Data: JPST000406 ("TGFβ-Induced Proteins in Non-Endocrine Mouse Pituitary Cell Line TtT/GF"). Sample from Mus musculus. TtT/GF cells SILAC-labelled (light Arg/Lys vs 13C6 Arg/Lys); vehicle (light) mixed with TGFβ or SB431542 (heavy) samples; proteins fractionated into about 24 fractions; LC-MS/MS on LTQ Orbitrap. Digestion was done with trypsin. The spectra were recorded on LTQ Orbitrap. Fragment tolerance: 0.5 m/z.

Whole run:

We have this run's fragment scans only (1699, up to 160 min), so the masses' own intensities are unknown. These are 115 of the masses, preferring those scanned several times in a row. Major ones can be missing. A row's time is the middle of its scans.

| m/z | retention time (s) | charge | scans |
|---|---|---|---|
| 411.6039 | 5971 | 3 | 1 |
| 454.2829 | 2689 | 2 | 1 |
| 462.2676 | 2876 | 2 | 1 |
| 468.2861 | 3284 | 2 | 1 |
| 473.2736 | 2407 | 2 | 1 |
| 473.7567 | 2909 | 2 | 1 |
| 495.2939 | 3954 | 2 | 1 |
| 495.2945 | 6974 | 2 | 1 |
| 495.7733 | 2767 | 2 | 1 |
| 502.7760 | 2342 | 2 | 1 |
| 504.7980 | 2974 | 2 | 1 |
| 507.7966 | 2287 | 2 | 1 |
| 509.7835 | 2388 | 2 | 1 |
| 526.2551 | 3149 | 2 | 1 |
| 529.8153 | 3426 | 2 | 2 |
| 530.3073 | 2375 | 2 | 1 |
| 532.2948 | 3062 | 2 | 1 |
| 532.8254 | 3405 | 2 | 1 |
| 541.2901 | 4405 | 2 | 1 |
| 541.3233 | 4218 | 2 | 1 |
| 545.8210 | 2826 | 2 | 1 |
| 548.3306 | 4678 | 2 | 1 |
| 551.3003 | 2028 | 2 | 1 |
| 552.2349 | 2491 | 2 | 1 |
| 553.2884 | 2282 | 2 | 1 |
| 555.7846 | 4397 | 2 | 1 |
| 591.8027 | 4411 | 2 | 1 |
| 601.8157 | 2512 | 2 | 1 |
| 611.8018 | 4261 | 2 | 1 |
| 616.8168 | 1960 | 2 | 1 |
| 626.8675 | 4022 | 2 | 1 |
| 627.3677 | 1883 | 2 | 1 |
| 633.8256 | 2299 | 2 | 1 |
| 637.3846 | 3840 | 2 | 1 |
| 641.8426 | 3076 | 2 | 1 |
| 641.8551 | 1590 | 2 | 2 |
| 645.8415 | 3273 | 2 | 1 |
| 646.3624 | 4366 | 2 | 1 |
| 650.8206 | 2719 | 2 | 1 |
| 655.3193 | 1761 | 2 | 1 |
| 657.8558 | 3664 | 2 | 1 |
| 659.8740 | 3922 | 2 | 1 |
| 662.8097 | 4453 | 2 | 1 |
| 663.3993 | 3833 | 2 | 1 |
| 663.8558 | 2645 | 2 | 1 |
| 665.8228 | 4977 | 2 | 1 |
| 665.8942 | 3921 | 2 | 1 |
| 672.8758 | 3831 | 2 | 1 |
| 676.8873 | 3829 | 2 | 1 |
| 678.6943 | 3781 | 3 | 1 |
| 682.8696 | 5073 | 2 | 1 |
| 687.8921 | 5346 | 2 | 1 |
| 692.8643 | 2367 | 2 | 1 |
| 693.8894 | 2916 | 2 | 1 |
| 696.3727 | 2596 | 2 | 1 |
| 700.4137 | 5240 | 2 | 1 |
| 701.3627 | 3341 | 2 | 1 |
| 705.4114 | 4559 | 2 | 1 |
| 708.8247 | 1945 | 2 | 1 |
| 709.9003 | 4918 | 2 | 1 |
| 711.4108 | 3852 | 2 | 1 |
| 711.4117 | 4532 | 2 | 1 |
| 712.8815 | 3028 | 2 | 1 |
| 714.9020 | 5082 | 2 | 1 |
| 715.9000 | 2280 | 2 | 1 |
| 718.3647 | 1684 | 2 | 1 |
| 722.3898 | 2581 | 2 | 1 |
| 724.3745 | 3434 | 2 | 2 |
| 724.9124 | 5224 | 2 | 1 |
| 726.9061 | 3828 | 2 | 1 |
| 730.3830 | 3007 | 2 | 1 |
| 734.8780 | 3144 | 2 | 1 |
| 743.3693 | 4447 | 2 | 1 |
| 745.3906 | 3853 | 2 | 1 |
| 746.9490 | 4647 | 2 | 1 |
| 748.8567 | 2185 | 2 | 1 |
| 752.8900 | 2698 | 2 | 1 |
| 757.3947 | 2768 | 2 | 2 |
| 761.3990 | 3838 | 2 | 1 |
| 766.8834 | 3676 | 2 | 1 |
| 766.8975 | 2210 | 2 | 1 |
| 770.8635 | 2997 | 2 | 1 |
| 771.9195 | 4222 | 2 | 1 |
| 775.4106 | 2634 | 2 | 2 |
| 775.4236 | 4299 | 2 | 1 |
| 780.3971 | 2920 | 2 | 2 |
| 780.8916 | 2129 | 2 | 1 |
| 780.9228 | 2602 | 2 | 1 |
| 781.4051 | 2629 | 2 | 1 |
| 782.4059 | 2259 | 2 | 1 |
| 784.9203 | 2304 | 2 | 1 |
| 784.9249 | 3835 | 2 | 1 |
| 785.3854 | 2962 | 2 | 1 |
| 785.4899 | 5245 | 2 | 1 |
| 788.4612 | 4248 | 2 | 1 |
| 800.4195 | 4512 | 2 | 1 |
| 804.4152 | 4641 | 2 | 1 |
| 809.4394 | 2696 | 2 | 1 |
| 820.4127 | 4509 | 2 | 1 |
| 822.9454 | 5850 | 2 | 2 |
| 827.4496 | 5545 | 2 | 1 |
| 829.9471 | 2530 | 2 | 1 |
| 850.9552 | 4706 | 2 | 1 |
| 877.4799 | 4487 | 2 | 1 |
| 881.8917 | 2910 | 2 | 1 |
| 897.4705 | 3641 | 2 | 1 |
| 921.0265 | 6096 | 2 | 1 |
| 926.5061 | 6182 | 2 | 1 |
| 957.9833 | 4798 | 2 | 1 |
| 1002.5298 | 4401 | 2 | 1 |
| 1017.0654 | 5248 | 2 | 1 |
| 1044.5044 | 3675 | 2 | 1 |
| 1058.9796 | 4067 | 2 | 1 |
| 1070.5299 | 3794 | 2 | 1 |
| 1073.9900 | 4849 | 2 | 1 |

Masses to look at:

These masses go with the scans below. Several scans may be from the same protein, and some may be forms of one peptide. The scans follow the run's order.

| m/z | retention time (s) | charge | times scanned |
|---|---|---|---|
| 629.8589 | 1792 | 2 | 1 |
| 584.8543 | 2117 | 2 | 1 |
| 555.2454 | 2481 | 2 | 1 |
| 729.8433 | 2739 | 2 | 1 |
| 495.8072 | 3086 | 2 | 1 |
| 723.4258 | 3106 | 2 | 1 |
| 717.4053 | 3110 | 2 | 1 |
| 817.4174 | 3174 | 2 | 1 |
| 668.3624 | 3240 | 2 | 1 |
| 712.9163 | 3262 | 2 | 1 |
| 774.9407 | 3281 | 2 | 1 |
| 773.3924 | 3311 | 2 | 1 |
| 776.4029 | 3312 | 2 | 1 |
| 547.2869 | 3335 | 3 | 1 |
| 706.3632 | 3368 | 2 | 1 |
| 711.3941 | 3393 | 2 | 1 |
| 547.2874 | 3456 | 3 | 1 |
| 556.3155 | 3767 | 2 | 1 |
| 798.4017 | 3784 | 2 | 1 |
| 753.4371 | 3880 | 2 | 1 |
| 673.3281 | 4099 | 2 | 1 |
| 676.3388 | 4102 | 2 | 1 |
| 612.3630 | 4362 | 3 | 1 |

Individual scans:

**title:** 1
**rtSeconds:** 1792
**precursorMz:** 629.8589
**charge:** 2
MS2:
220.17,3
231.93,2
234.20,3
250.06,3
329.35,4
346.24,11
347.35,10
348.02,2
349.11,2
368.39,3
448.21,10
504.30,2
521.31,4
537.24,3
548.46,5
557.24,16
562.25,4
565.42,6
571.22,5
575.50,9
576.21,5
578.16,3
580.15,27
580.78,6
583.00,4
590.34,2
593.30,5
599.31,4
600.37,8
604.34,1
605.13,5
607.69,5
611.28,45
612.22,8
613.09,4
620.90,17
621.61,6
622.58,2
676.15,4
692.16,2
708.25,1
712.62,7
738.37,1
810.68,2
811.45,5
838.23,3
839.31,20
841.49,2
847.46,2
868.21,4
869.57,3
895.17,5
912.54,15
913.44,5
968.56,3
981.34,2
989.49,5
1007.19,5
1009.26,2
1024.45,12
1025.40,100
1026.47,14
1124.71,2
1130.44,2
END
Peaks accounted for: {"250.06": "y2", "448.21": "y4", "839.31": "y7", "968.56": "y8", "1025.40": "y9", "580.15": "y10 2+", "234.20": "b2", "811.45": "b7", "912.54": "b8", "565.42": "b5-H2O", "620.90": "precursor-H2O 2+", "913.44": "b8 13C", "1026.47": "y9 13C"}
Candidate: VK(+6.02)GEYEVTPPK(+6.02), 0.99
Source protein: AHNAK nucleoprotein (Ahnak, E9Q616)

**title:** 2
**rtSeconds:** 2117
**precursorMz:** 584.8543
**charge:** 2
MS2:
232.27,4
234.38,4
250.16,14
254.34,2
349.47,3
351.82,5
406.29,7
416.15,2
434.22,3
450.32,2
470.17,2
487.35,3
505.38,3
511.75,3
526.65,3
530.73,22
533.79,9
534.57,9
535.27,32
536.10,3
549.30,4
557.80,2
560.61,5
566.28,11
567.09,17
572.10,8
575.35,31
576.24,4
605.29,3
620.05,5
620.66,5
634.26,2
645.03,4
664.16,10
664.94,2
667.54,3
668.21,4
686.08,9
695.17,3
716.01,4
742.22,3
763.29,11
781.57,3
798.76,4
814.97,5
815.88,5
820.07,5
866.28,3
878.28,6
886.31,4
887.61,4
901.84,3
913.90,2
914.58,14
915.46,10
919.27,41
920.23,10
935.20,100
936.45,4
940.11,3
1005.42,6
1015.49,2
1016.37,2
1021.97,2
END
Peaks accounted for: {"250.16": "y2", "549.30": "y5", "664.16": "y6", "763.29": "y7", "878.28": "y8", "935.20": "y9", "535.27": "y10 2+", "620.05": "b6", "919.27": "b9", "575.35": "precursor-H2O 2+", "920.23": "b9 13C"}
Candidate: VK(+6.02)GDVDVTVPK(+6.02), 0.99
Source protein: AHNAK nucleoprotein (Ahnak, E9Q616)

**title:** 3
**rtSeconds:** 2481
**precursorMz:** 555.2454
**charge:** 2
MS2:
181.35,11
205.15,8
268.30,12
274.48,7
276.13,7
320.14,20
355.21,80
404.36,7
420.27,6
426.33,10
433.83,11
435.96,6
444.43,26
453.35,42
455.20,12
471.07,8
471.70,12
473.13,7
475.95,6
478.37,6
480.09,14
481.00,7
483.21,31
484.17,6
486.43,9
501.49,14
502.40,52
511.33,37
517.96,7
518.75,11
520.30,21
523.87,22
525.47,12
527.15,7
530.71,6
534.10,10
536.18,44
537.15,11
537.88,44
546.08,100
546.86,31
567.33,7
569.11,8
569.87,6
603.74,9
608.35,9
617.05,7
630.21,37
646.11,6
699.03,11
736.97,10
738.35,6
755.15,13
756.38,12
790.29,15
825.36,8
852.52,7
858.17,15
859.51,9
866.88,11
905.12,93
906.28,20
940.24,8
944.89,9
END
Peaks accounted for: {"268.30": "y2", "355.21": "y3", "502.40": "y4", "630.21": "y5", "790.29": "y6", "905.12": "y7", "453.35": "y7 2+", "205.15": "b2", "320.14": "b3", "480.09": "b4", "608.35": "b5", "755.15": "b6", "738.35": "b6-NH3", "825.36": "b7-NH3", "546.08": "precursor-H2O 2+", "906.28": "y7 13C"}
Candidate: GFDC(+57.02)QFSSR(+6.02), 0.99
Source protein: Alpha-mannosidase 2 (Man2a1, P27046)

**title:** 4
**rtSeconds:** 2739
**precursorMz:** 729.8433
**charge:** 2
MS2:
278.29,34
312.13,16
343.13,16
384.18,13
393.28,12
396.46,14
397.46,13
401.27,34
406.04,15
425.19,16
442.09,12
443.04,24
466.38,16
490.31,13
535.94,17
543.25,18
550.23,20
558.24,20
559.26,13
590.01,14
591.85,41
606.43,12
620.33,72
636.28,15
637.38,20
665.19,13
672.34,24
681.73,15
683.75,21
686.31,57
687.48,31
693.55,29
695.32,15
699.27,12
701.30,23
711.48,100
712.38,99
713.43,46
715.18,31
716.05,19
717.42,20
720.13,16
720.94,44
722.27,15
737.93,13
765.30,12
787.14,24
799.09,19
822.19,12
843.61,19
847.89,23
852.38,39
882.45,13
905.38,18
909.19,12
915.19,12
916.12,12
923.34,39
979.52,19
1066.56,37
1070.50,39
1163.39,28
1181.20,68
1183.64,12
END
Peaks accounted for: {"278.29": "y2", "406.04": "y3", "550.23": "y5", "637.38": "y6", "765.30": "y7", "852.38": "y8", "923.34": "y9", "1070.50": "y10", "1183.64": "y11", "672.34": "y12 2+", "822.19": "b7", "909.19": "b8", "1181.20": "b11", "905.38": "y9-H2O", "1163.39": "b11-H2O", "535.94": "y10 2+ or b4", "720.94": "precursor-H2O 2+"}
Candidate: DC(+57.02)LFASQSGSQPR(+6.02), 0.99
Source protein: Alpha-mannosidase 2 (Man2a1, P27046)

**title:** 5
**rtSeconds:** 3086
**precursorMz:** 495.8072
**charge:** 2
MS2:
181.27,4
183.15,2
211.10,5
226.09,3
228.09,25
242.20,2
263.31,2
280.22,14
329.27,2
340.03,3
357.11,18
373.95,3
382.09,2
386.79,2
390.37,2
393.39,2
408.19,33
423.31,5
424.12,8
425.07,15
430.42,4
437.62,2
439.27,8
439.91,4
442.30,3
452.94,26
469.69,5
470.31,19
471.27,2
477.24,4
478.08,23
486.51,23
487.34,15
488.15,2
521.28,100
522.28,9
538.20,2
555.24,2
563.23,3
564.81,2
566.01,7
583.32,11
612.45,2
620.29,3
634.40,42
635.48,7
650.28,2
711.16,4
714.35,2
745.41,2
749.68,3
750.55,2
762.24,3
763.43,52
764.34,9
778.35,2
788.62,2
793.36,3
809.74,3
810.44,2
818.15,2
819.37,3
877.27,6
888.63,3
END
Peaks accounted for: {"280.22": "y2", "408.19": "y3", "521.28": "y4", "634.40": "y5", "763.43": "y6", "439.27": "y7 2+", "228.09": "b2", "357.11": "b3", "470.31": "b4", "583.32": "b5", "810.44": "b7", "211.10": "b2-NH3", "340.03": "b3-NH3", "793.36": "b7-NH3", "329.27": "a3", "486.51": "precursor-H2O 2+", "471.27": "b4 13C", "522.28": "y4 13C", "635.48": "y5 13C", "764.34": "y6 13C"}
Candidate: LNEILQVR(+6.02), 0.99
Source protein: Eukaryotic translation initiation factor 3 subunit C (Eif3c, Q8R1B4)

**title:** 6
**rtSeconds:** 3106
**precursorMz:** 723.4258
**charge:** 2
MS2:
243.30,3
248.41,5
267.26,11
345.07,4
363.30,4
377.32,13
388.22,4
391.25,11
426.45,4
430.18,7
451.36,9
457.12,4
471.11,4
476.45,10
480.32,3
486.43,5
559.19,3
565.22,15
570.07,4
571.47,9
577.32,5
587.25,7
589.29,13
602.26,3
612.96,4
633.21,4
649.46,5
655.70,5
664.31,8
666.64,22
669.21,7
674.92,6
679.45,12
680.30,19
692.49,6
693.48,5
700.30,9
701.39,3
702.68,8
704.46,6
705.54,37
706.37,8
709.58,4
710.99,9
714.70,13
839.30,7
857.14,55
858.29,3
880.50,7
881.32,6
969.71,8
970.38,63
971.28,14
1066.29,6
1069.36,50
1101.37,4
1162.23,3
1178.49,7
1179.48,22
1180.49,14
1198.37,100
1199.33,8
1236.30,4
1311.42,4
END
Peaks accounted for: {"267.26": "y3", "451.36": "y5", "565.22": "y6", "857.14": "y8", "970.38": "y9", "1069.36": "y10", "1198.37": "y11", "666.64": "y12 2+", "377.32": "b3", "476.45": "b4", "589.29": "b5", "1066.29": "b9", "1179.48": "b10", "839.30": "y8-H2O", "571.47": "b5-H2O", "700.30": "b6-H2O", "858.29": "y8 13C", "971.28": "y9 13C", "1180.49": "b10 13C", "1199.33": "y11 13C"}
Candidate: LK(+6.02)EVLEYNALGGK(+6.02), 0.99
Source protein: Farnesyl pyrophosphate synthase (Fdps, Q920E5)

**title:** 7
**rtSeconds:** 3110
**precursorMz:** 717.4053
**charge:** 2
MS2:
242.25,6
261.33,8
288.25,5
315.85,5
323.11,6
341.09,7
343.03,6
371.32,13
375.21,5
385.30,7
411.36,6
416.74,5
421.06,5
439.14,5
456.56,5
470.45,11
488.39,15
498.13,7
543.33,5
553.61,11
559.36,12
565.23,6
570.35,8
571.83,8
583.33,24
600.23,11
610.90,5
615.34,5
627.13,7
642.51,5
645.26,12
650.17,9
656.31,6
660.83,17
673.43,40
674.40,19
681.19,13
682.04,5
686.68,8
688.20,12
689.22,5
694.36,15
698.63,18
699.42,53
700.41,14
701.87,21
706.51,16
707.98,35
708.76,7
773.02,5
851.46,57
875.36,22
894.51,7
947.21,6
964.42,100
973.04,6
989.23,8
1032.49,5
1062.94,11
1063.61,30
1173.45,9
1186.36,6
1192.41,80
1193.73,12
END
Peaks accounted for: {"261.33": "y3", "559.36": "y6", "851.46": "y8", "964.42": "y9", "1063.61": "y10", "1192.41": "y11", "660.83": "y12 2+", "242.25": "b2", "371.32": "b3", "470.45": "b4", "583.33": "b5", "875.36": "b7", "1173.45": "b10", "565.23": "b5-H2O", "694.36": "b6-H2O", "707.98": "precursor-H2O 2+"}
Candidate: LKEVLEYNALGGK, 0.99
Source protein: Farnesyl pyrophosphate synthase (Fdps, Q920E5)

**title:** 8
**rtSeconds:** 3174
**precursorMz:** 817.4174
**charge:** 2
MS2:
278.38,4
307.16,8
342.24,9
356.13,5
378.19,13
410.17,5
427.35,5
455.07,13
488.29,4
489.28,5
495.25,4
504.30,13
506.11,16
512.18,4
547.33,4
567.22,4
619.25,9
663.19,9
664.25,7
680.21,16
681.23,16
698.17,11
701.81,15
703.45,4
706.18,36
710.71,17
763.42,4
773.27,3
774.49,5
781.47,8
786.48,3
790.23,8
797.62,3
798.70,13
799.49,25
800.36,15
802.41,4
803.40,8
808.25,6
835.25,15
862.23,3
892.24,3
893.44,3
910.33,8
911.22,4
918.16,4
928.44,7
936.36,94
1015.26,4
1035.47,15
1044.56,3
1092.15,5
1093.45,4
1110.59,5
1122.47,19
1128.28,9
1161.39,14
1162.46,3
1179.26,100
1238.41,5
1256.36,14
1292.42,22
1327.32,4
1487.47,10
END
Peaks accounted for: {"307.16": "y2", "378.19": "y3", "506.11": "y4", "619.25": "y5", "706.18": "y6", "835.25": "y7", "936.36": "y8", "1035.47": "y9", "1122.47": "y10", "1179.26": "y11", "1292.42": "y12", "710.71": "y13 2+", "342.24": "b3", "455.07": "b4", "512.18": "b5", "698.17": "b7", "799.49": "b8", "928.44": "b9", "1015.26": "b10", "1128.28": "b11", "1256.36": "b12", "1487.47": "b14", "918.16": "y8-H2O", "1161.39": "y11-H2O", "701.81": "y13-H2O 2+", "495.25": "b5-NH3", "680.21": "b7-H2O", "681.23": "b7-NH3", "781.47": "b8-H2O", "910.33": "b9-H2O", "1110.59": "b11-H2O", "1238.41": "b12-H2O", "808.25": "precursor-H2O 2+", "800.36": "b8 13C"}
Candidate: VNQIGSVTESLQAC(+57.02)K, 0.75 or VNQIGSVTESIQAC(+57.02)K, 0.20
Source protein: Alpha-enolase (Eno1, P17182) (or a close relative)

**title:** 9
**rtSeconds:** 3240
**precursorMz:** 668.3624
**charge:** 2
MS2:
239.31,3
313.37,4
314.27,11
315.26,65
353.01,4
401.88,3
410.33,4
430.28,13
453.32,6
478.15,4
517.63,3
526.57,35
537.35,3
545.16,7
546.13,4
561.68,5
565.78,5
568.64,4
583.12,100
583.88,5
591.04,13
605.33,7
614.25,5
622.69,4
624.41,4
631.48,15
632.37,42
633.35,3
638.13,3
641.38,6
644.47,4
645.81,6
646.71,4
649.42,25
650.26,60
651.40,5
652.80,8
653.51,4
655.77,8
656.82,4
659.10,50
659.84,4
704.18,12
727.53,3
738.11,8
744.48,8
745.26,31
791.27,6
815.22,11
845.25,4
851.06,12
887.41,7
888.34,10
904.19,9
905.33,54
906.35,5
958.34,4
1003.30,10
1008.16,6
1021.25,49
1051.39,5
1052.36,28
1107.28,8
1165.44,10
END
Peaks accounted for: {"315.26": "y2", "430.28": "y3", "545.16": "y4", "632.37": "y5", "745.26": "y6", "905.33": "y7", "453.32": "y7 2+", "1052.36": "y8", "526.57": "y8 2+", "1165.44": "y9", "583.12": "y9 2+", "591.04": "b5", "704.18": "b6", "791.27": "b7", "1021.25": "b9", "614.25": "y5-H2O", "887.41": "y7-H2O", "1003.30": "b9-H2O", "888.34": "b8-H2O or y7-NH3", "659.10": "precursor-H2O 2+", "633.35": "y5 13C"}
Candidate: AVLFC(+57.02)LSDDK(+6.02)R(+6.02), 0.99
Source protein: Cofilin-2 (Cfl2, P45591)

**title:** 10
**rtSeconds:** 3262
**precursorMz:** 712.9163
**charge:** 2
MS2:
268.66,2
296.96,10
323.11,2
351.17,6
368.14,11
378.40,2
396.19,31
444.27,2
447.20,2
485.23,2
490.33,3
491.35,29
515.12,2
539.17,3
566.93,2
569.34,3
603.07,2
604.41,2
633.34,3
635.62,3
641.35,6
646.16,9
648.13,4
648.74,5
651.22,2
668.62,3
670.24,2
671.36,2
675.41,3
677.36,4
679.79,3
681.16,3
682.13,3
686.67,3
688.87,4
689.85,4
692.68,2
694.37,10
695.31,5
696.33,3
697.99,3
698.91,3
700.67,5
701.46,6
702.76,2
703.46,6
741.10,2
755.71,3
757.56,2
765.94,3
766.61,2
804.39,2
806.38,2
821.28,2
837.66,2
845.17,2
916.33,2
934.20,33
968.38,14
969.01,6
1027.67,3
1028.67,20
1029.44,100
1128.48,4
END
Peaks accounted for: {"491.35": "y4", "675.41": "y6", "1029.44": "y9", "1128.48": "y10", "648.74": "y12 2+", "677.36": "y13 2+", "296.96": "b4", "396.19": "b5", "821.28": "b9", "934.20": "b10", "916.33": "b10-H2O", "368.14": "a5"}
Candidate: AGPAVPQEAIPLQK(+6.02), 0.99
Source protein: Extracellular matrix protein 1 (Ecm1, Q61508)

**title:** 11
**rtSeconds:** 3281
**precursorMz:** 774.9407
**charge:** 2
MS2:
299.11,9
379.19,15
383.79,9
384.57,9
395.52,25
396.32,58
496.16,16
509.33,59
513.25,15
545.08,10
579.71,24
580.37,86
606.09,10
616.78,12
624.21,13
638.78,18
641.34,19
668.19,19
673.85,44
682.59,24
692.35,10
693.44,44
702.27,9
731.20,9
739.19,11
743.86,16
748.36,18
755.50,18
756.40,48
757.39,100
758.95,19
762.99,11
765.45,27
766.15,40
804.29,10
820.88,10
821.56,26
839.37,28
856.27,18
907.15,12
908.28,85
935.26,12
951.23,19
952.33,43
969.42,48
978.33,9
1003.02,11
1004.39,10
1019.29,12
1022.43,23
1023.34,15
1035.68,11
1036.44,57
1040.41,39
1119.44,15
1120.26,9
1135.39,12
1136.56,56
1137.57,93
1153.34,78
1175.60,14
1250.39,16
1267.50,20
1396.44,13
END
Peaks accounted for: no ion series assigned
Candidate: unknown

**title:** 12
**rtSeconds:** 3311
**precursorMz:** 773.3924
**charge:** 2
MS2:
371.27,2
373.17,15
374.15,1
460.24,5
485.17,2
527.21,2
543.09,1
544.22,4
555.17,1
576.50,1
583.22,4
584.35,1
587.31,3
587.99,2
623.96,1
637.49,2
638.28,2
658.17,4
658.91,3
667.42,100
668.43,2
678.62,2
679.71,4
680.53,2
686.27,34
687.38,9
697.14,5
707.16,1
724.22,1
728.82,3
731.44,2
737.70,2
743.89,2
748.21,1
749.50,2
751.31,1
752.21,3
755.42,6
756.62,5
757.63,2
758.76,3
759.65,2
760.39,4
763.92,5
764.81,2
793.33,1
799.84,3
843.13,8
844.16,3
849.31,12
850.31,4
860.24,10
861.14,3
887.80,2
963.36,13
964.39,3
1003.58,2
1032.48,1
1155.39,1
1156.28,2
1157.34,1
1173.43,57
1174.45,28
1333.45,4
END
Peaks accounted for: {"460.24": "y4", "686.27": "y6", "849.31": "y7", "963.36": "y8", "587.31": "y10 2+", "1333.45": "y11", "667.42": "y11 2+", "583.22": "b5", "697.14": "b6", "860.24": "b7", "373.17": "y3 or b3", "1173.43": "y10 or b10", "584.35": "b5 13C", "687.38": "y6 13C", "850.31": "y7 13C", "861.14": "b7 13C", "964.39": "y8 13C"}
Candidate: VLC(+57.02)PINYPESPTR, 0.99
Source protein: E3 ubiquitin-protein ligase TRIM47 (Trim47, Q8C0E3)

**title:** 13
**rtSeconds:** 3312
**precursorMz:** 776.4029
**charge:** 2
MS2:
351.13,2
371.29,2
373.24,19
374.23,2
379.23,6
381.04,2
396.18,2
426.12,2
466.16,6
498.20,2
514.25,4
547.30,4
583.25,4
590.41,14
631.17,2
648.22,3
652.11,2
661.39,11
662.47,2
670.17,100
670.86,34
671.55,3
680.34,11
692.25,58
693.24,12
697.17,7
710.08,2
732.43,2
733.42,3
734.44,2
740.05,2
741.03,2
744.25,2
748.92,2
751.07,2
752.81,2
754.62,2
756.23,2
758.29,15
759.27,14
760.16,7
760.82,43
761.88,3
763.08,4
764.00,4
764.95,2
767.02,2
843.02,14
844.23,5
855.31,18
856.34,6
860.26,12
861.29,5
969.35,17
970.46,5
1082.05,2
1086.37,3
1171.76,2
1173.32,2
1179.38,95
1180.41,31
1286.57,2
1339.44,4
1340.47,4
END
Compared with scan 12, this peptide measures about 6.02 Da heavier. The peaks in common include scan 12's b5, b6 and b7. Shifted by that mass, divided by the ion's charge: scan 12's y4 to 466.16, y6 to 692.25, y7 to 855.31, y8 to 969.35, y10 2+ to 590.41.
Peaks accounted for: {"379.23": "y3", "466.16": "y4", "692.25": "y6", "855.31": "y7", "969.35": "y8", "1179.38": "y10", "590.41": "y10 2+", "1339.44": "y11", "670.17": "y11 2+", "373.24": "b3", "583.25": "b5", "697.17": "b6", "860.26": "b7", "1086.37": "b9", "1173.32": "b10", "661.39": "y11-H2O 2+", "680.34": "b6-NH3", "374.23": "b3 13C", "693.24": "y6 13C", "856.34": "y7 13C", "861.29": "b7 13C", "970.46": "y8 13C", "1180.41": "y10 13C"}
Candidate: VLC(+57.02)PINYPESPTR(+6.02), 0.99
Source protein: E3 ubiquitin-protein ligase TRIM47 (Trim47, Q8C0E3)

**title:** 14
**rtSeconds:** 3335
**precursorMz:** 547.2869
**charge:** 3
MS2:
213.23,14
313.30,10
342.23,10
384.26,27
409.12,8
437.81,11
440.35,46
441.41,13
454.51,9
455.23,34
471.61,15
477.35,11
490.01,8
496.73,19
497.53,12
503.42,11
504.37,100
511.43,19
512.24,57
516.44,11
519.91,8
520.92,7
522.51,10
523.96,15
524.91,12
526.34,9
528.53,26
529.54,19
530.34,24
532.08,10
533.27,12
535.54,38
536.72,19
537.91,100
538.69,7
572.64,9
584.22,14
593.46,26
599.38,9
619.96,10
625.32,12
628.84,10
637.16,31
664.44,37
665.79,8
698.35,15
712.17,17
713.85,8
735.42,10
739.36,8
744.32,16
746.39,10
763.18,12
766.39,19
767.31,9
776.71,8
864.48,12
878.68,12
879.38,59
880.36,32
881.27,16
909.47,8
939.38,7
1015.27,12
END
Peaks accounted for: {"384.26": "y3", "625.32": "y5", "471.61": "y8 2+", "593.46": "y11 2+", "713.85": "y13 2+", "342.23": "b3", "455.23": "b4", "599.38": "b6", "698.35": "b7", "628.84": "b12 2+", "664.44": "b13 2+", "744.32": "b14 2+", "619.96": "b12-H2O 2+", "735.42": "b14-H2O 2+", "313.30": "y5 2+ or y2", "512.24": "y4 or b5"}
Candidate: VNQIGSVTESLQAC(+57.02)K(+6.02), 0.80 or VNQIGSVTESIQAC(+57.02)K(+6.02), 0.20
Source protein: Alpha-enolase (Eno1, P17182) (or a close relative)

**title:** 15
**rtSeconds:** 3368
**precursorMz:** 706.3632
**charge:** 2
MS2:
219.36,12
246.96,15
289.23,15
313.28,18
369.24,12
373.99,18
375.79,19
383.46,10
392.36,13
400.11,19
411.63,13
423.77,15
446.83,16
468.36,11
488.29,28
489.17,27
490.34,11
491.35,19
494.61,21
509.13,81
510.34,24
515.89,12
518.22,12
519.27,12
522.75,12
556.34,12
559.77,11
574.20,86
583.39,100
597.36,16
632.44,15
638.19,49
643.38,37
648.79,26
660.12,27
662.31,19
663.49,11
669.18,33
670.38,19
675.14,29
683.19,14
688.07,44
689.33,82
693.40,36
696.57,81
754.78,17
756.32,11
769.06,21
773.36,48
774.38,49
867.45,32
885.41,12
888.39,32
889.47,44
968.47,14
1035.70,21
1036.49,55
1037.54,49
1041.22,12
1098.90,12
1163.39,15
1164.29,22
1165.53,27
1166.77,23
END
Peaks accounted for: {"509.13": "y4", "643.38": "y5", "774.38": "y6", "889.47": "y7", "1036.49": "y8", "1165.53": "y9", "583.39": "y9 2+", "246.96": "b2", "638.19": "b5", "885.41": "b7-H2O"}
Candidate: FVEFDMK(+6.02)PVC(+57.02)K(+6.02), 0.99
Source protein: LIM and senescent cell antigen-like-containing domain protein 1 (Lims1, Q99JW4) (or a close relative)

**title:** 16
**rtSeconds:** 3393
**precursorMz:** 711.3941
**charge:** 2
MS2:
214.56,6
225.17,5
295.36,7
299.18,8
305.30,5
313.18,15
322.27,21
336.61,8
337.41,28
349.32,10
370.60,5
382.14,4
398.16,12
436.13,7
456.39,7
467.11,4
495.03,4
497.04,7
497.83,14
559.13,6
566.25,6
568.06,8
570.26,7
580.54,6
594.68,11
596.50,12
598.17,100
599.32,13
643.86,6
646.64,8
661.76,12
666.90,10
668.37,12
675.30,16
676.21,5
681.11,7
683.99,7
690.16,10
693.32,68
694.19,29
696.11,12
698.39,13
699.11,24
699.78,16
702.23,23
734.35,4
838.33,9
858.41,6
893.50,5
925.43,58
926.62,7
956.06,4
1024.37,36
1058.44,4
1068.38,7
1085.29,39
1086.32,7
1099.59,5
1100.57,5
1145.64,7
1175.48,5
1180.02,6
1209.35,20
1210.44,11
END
Peaks accounted for: {"436.13": "y4", "838.33": "y7", "925.43": "y8", "1024.37": "y9", "1209.35": "y11", "661.76": "y12 2+", "398.16": "b4", "497.04": "b5", "1085.29": "b10", "566.25": "b6-H2O", "1068.38": "b10-NH3", "702.23": "precursor-H2O 2+", "926.62": "y8 13C", "1086.32": "b10 13C", "1210.44": "y11 13C"}
Candidate: VLGQVSC(+57.02)ELVSPK(+6.02), 0.99
Source protein: Exosome complex component RRP45 (Exosc9, Q9JHI7)

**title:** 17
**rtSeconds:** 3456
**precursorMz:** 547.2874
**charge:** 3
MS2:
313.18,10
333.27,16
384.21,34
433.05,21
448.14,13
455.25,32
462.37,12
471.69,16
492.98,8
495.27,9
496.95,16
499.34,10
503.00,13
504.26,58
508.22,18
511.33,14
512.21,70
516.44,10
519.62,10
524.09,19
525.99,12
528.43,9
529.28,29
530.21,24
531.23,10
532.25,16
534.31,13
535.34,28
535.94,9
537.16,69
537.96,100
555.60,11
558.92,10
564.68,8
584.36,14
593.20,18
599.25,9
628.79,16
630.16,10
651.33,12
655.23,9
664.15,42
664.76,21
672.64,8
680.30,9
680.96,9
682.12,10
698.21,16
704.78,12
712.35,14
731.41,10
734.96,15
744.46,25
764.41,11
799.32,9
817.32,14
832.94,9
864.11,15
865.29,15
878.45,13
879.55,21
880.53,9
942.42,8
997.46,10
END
Peaks accounted for: {"384.21": "y3", "712.35": "y6", "942.42": "y8", "471.69": "y8 2+", "593.20": "y11 2+", "455.25": "b4", "599.25": "b6", "799.32": "b8", "508.22": "b10 2+", "628.79": "b12 2+", "664.15": "b13 2+", "744.46": "b14 2+", "680.30": "b7-H2O", "997.46": "b10-H2O", "313.18": "y2 or y5 2+", "512.21": "y4 or b5", "564.68": "y10 2+ or b11 2+"}
Candidate: VNQIGSVTESLQAC(+57.02)K(+6.02), 0.80 or VNQIGSVTESIQAC(+57.02)K(+6.02), 0.20
Source protein: Alpha-enolase (Eno1, P17182) (or a close relative)

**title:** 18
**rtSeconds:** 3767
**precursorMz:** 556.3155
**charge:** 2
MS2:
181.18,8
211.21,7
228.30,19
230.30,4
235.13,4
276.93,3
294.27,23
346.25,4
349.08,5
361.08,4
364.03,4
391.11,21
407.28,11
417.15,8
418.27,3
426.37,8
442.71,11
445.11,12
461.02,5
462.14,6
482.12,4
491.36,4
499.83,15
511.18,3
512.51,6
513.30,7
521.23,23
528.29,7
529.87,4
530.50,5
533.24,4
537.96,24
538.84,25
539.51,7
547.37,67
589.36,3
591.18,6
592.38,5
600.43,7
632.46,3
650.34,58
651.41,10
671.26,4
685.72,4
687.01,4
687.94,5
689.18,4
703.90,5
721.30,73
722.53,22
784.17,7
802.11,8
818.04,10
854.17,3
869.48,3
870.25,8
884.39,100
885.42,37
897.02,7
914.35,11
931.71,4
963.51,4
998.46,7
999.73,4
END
Peaks accounted for: {"181.18": "y1", "294.27": "y2", "407.28": "y3", "521.23": "y4", "650.34": "y5", "721.30": "y6", "884.39": "y7", "442.71": "y7 2+", "998.46": "y8", "499.83": "y8 2+", "228.30": "b2", "391.11": "b3", "462.14": "b4", "591.18": "b5", "632.46": "y5-H2O", "445.11": "b4-NH3", "914.35": "b8-NH3", "547.37": "precursor-H2O 2+", "651.41": "y5 13C", "885.42": "y7 13C"}
Candidate: LNYAENLLR(+6.02), 0.99
Source protein: Acetoacetyl-CoA synthetase (Aacs, Q9D2R0)

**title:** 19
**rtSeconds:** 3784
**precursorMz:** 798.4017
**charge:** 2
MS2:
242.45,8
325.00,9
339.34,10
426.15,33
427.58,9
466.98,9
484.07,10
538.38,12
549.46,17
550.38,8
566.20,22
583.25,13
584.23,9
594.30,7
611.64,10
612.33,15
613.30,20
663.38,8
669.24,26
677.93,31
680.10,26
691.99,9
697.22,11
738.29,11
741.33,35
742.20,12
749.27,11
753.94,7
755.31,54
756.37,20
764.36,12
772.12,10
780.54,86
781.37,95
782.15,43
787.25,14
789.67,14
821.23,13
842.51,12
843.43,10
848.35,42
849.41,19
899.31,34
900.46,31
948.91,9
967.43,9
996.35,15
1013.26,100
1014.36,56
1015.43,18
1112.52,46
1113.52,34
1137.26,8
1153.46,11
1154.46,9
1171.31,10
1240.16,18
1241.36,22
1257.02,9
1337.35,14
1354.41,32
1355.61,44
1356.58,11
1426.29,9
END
Peaks accounted for: {"426.15": "y3", "612.33": "y4", "741.33": "y5", "842.51": "y6", "899.31": "y7", "1013.26": "y8", "1112.52": "y9", "1354.41": "y11", "677.93": "y11 2+", "484.07": "b4", "583.25": "b5", "697.22": "b6", "594.30": "y4-H2O", "996.35": "y8-NH3", "466.98": "b4-NH3", "566.20": "b5-NH3", "680.10": "b6-NH3", "967.43": "b9-NH3", "1153.46": "b10-NH3", "742.20": "y5 13C", "1014.36": "y8 13C", "1113.52": "y9 13C", "1154.46": "b10-NH3 13C"}
Candidate: LQNQVNGTEWSWK(+6.02), 0.99
Source protein: Exportin-1 (Xpo1, Q6P5F9)

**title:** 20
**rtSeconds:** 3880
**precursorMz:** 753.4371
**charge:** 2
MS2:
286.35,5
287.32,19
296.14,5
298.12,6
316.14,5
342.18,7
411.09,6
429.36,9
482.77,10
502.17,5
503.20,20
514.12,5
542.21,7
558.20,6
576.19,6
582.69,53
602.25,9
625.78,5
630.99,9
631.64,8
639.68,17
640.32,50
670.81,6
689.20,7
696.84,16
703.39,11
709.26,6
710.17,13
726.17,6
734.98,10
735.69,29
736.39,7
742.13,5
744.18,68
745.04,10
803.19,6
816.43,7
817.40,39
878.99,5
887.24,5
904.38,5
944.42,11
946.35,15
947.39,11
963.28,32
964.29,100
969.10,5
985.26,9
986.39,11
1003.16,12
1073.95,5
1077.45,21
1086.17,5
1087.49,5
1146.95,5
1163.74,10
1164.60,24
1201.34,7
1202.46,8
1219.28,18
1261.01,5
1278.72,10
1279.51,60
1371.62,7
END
Peaks accounted for: {"287.32": "y2", "503.20": "y4", "602.25": "y5", "703.39": "y6", "817.40": "y7", "964.29": "y8", "482.77": "y8 2+", "1077.45": "y9", "1164.60": "y10", "582.69": "y10 2+", "1279.51": "y11", "640.32": "y11 2+", "696.84": "y12 2+", "342.18": "b3", "542.21": "b5", "689.20": "b6", "803.19": "b7", "904.38": "b8", "1003.16": "b9", "1219.28": "b11", "946.35": "y8-H2O", "411.09": "b4-H2O", "887.24": "b8-NH3", "985.26": "b9-H2O", "986.39": "b9-NH3", "1087.49": "b10-NH3", "1201.34": "b11-H2O", "1202.46": "b11-NH3", "514.12": "a5", "744.18": "precursor-H2O 2+", "947.39": "y8-H2O 13C"}
Candidate: IIDSLFNTVTDK(+6.02)K(+6.02), 0.99
Source protein: UDP-glucose 6-dehydrogenase (Ugdh, O70475)

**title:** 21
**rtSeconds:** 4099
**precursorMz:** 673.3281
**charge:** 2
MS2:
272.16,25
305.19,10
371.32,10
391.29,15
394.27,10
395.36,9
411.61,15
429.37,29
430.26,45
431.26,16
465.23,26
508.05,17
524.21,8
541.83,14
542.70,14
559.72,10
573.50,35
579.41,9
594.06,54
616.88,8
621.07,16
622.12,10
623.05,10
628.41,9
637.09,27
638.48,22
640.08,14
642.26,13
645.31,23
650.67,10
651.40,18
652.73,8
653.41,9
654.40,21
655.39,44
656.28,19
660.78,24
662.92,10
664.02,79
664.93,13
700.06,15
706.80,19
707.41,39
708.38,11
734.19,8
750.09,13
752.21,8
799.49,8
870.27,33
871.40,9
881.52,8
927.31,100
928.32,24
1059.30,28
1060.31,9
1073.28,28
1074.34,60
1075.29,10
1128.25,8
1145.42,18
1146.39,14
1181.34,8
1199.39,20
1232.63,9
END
Peaks accounted for: {"305.19": "y3", "465.23": "y4", "594.06": "y5", "707.41": "y6", "870.27": "y7", "927.31": "y8", "1074.34": "y9", "1145.42": "y10", "573.50": "y10 2+", "1232.63": "y11", "616.88": "y11 2+", "272.16": "b3", "752.21": "b7", "881.52": "b8", "1199.39": "b11", "621.07": "b6-H2O", "734.19": "b7-H2O", "1181.34": "b11-H2O", "664.02": "precursor-H2O 2+", "708.38": "y6 13C", "871.40": "y7 13C", "928.32": "y8 13C", "1075.29": "y9 13C", "1146.39": "y10 13C"}
Candidate: ISAFGYLEC(+57.02)SAK, 0.99
Source protein: Rho-related GTP-binding protein RhoC (Rhoc, Q62159)

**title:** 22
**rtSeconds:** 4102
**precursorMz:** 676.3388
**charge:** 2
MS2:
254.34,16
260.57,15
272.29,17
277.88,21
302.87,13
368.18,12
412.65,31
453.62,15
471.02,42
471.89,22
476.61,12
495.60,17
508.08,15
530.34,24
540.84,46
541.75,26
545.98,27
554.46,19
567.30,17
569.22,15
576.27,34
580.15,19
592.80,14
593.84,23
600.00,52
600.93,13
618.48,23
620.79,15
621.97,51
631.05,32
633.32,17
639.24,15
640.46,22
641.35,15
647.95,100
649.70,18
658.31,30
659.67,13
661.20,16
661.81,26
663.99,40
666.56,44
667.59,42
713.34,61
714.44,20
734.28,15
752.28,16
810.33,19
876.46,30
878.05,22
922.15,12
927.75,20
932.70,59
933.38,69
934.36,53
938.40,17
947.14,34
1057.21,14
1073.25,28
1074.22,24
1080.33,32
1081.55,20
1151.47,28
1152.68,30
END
Against scan 21, the neutral mass is about 6.02 Da heavier. The peaks in common include scan 21's b3 and b7. Moved by the same mass: scan 21's y4 to 471.02, y5 to 600.00, y6 to 713.34, y7 to 876.46, y8 to 933.38.
Peaks accounted for: {"471.02": "y4", "600.00": "y5", "713.34": "y6", "876.46": "y7", "933.38": "y8", "1080.33": "y9", "540.84": "y9 2+", "1151.47": "y10", "576.27": "y10 2+", "272.29": "b3", "639.24": "b6", "752.28": "b7", "734.28": "b7-H2O", "600.93": "y5 13C", "714.44": "y6 13C"}
Candidate: ISAFGYLEC(+57.02)SAK(+6.02), 0.99
Source protein: Rho-related GTP-binding protein RhoC (Rhoc, Q62159)

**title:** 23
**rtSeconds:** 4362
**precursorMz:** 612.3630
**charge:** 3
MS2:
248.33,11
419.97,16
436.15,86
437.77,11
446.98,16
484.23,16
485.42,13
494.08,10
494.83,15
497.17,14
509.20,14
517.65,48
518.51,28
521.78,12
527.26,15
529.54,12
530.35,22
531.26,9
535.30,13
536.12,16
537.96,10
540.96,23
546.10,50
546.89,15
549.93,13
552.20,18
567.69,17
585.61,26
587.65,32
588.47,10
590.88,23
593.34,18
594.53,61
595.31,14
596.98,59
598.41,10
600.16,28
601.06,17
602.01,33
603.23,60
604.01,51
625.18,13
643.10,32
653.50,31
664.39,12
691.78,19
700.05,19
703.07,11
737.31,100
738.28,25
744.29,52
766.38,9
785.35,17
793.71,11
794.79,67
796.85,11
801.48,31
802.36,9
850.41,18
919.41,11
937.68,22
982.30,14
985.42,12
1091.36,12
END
Peaks accounted for: {"436.15": "y4", "737.31": "y7", "850.41": "y8", "517.65": "y10 2+", "1091.36": "y11", "546.10": "y11 2+", "596.98": "y12 2+", "653.50": "y13 2+", "766.38": "y15 2+", "794.79": "y16 2+", "530.35": "b5", "744.29": "b7", "801.48": "b8", "985.42": "b10", "549.93": "b11 2+", "643.10": "b13 2+", "540.96": "b11-H2O 2+", "785.35": "b16 2+ or y16-H2O 2+", "531.26": "b5 13C", "738.28": "y7 13C", "802.36": "b8 13C"}
Candidate: LK(+6.02)GPQITGPSLEGDLGLK(+6.02), 0.99
Source protein: AHNAK nucleoprotein (Ahnak, E9Q616)

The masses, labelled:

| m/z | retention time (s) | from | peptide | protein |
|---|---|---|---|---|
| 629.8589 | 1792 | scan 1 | VK(+6.02)GEYEVTPPK(+6.02) | Ahnak |
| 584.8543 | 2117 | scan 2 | VK(+6.02)GDVDVTVPK(+6.02) | Ahnak |
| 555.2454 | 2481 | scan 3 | GFDC(+57.02)QFSSR(+6.02) | Man2a1 |
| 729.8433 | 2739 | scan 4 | DC(+57.02)LFASQSGSQPR(+6.02) | Man2a1 |
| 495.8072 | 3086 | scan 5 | LNEILQVR(+6.02) | Eif3c |
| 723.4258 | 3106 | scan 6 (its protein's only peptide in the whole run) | LK(+6.02)EVLEYNALGGK(+6.02) | Fdps (rests on one peptide) |
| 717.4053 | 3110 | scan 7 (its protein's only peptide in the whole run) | LKEVLEYNALGGK | Fdps (rests on one peptide) |
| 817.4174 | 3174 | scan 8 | VNQIGSVTESLQAC(+57.02)K (I or L uncertain) | Eno1 (or a close relative) |
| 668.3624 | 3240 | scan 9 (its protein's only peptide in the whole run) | AVLFC(+57.02)LSDDK(+6.02)R(+6.02) | Cfl2 (rests on one peptide) |
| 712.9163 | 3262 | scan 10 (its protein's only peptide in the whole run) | AGPAVPQEAIPLQK(+6.02) | Ecm1 (rests on one peptide) |
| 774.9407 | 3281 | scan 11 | not assigned | - |
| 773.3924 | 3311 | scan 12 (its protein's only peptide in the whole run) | VLC(+57.02)PINYPESPTR | Trim47 (rests on one peptide) |
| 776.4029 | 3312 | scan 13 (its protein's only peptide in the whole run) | VLC(+57.02)PINYPESPTR(+6.02) | Trim47 (rests on one peptide) |
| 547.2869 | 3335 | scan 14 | VNQIGSVTESLQAC(+57.02)K(+6.02) (I or L uncertain) | Eno1 (or a close relative) |
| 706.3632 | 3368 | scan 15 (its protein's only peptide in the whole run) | FVEFDMK(+6.02)PVC(+57.02)K(+6.02) | Lims1 (or a close relative) (rests on one peptide) |
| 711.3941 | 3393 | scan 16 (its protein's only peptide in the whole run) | VLGQVSC(+57.02)ELVSPK(+6.02) | Exosc9 (rests on one peptide) |
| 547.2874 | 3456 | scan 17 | VNQIGSVTESLQAC(+57.02)K(+6.02) (I or L uncertain) | Eno1 (or a close relative) |
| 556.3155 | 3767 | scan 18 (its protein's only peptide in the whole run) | LNYAENLLR(+6.02) | Aacs (rests on one peptide) |
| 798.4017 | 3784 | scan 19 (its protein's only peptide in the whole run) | LQNQVNGTEWSWK(+6.02) | Xpo1 (rests on one peptide) |
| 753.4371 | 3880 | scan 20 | IIDSLFNTVTDK(+6.02)K(+6.02) | Ugdh |
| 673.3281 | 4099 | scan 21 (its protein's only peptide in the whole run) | ISAFGYLEC(+57.02)SAK | Rhoc (rests on one peptide) |
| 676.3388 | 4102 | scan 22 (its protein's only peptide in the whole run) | ISAFGYLEC(+57.02)SAK(+6.02) | Rhoc (rests on one peptide) |
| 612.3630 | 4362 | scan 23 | LK(+6.02)GPQITGPSLEGDLGLK(+6.02) | Ahnak |

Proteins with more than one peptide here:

- Scans 1, 2 and 23: 3 peptides of AHNAK nucleoprotein (Ahnak, E9Q616). These scans cover residues 376-393, 712-722 and 2115-2125 of its 5656 residues.
- Scans 3 and 4: 2 peptides of Alpha-mannosidase 2 (Man2a1, P27046). These scans cover residues 114-126 and 1078-1086 of its 1150 residues.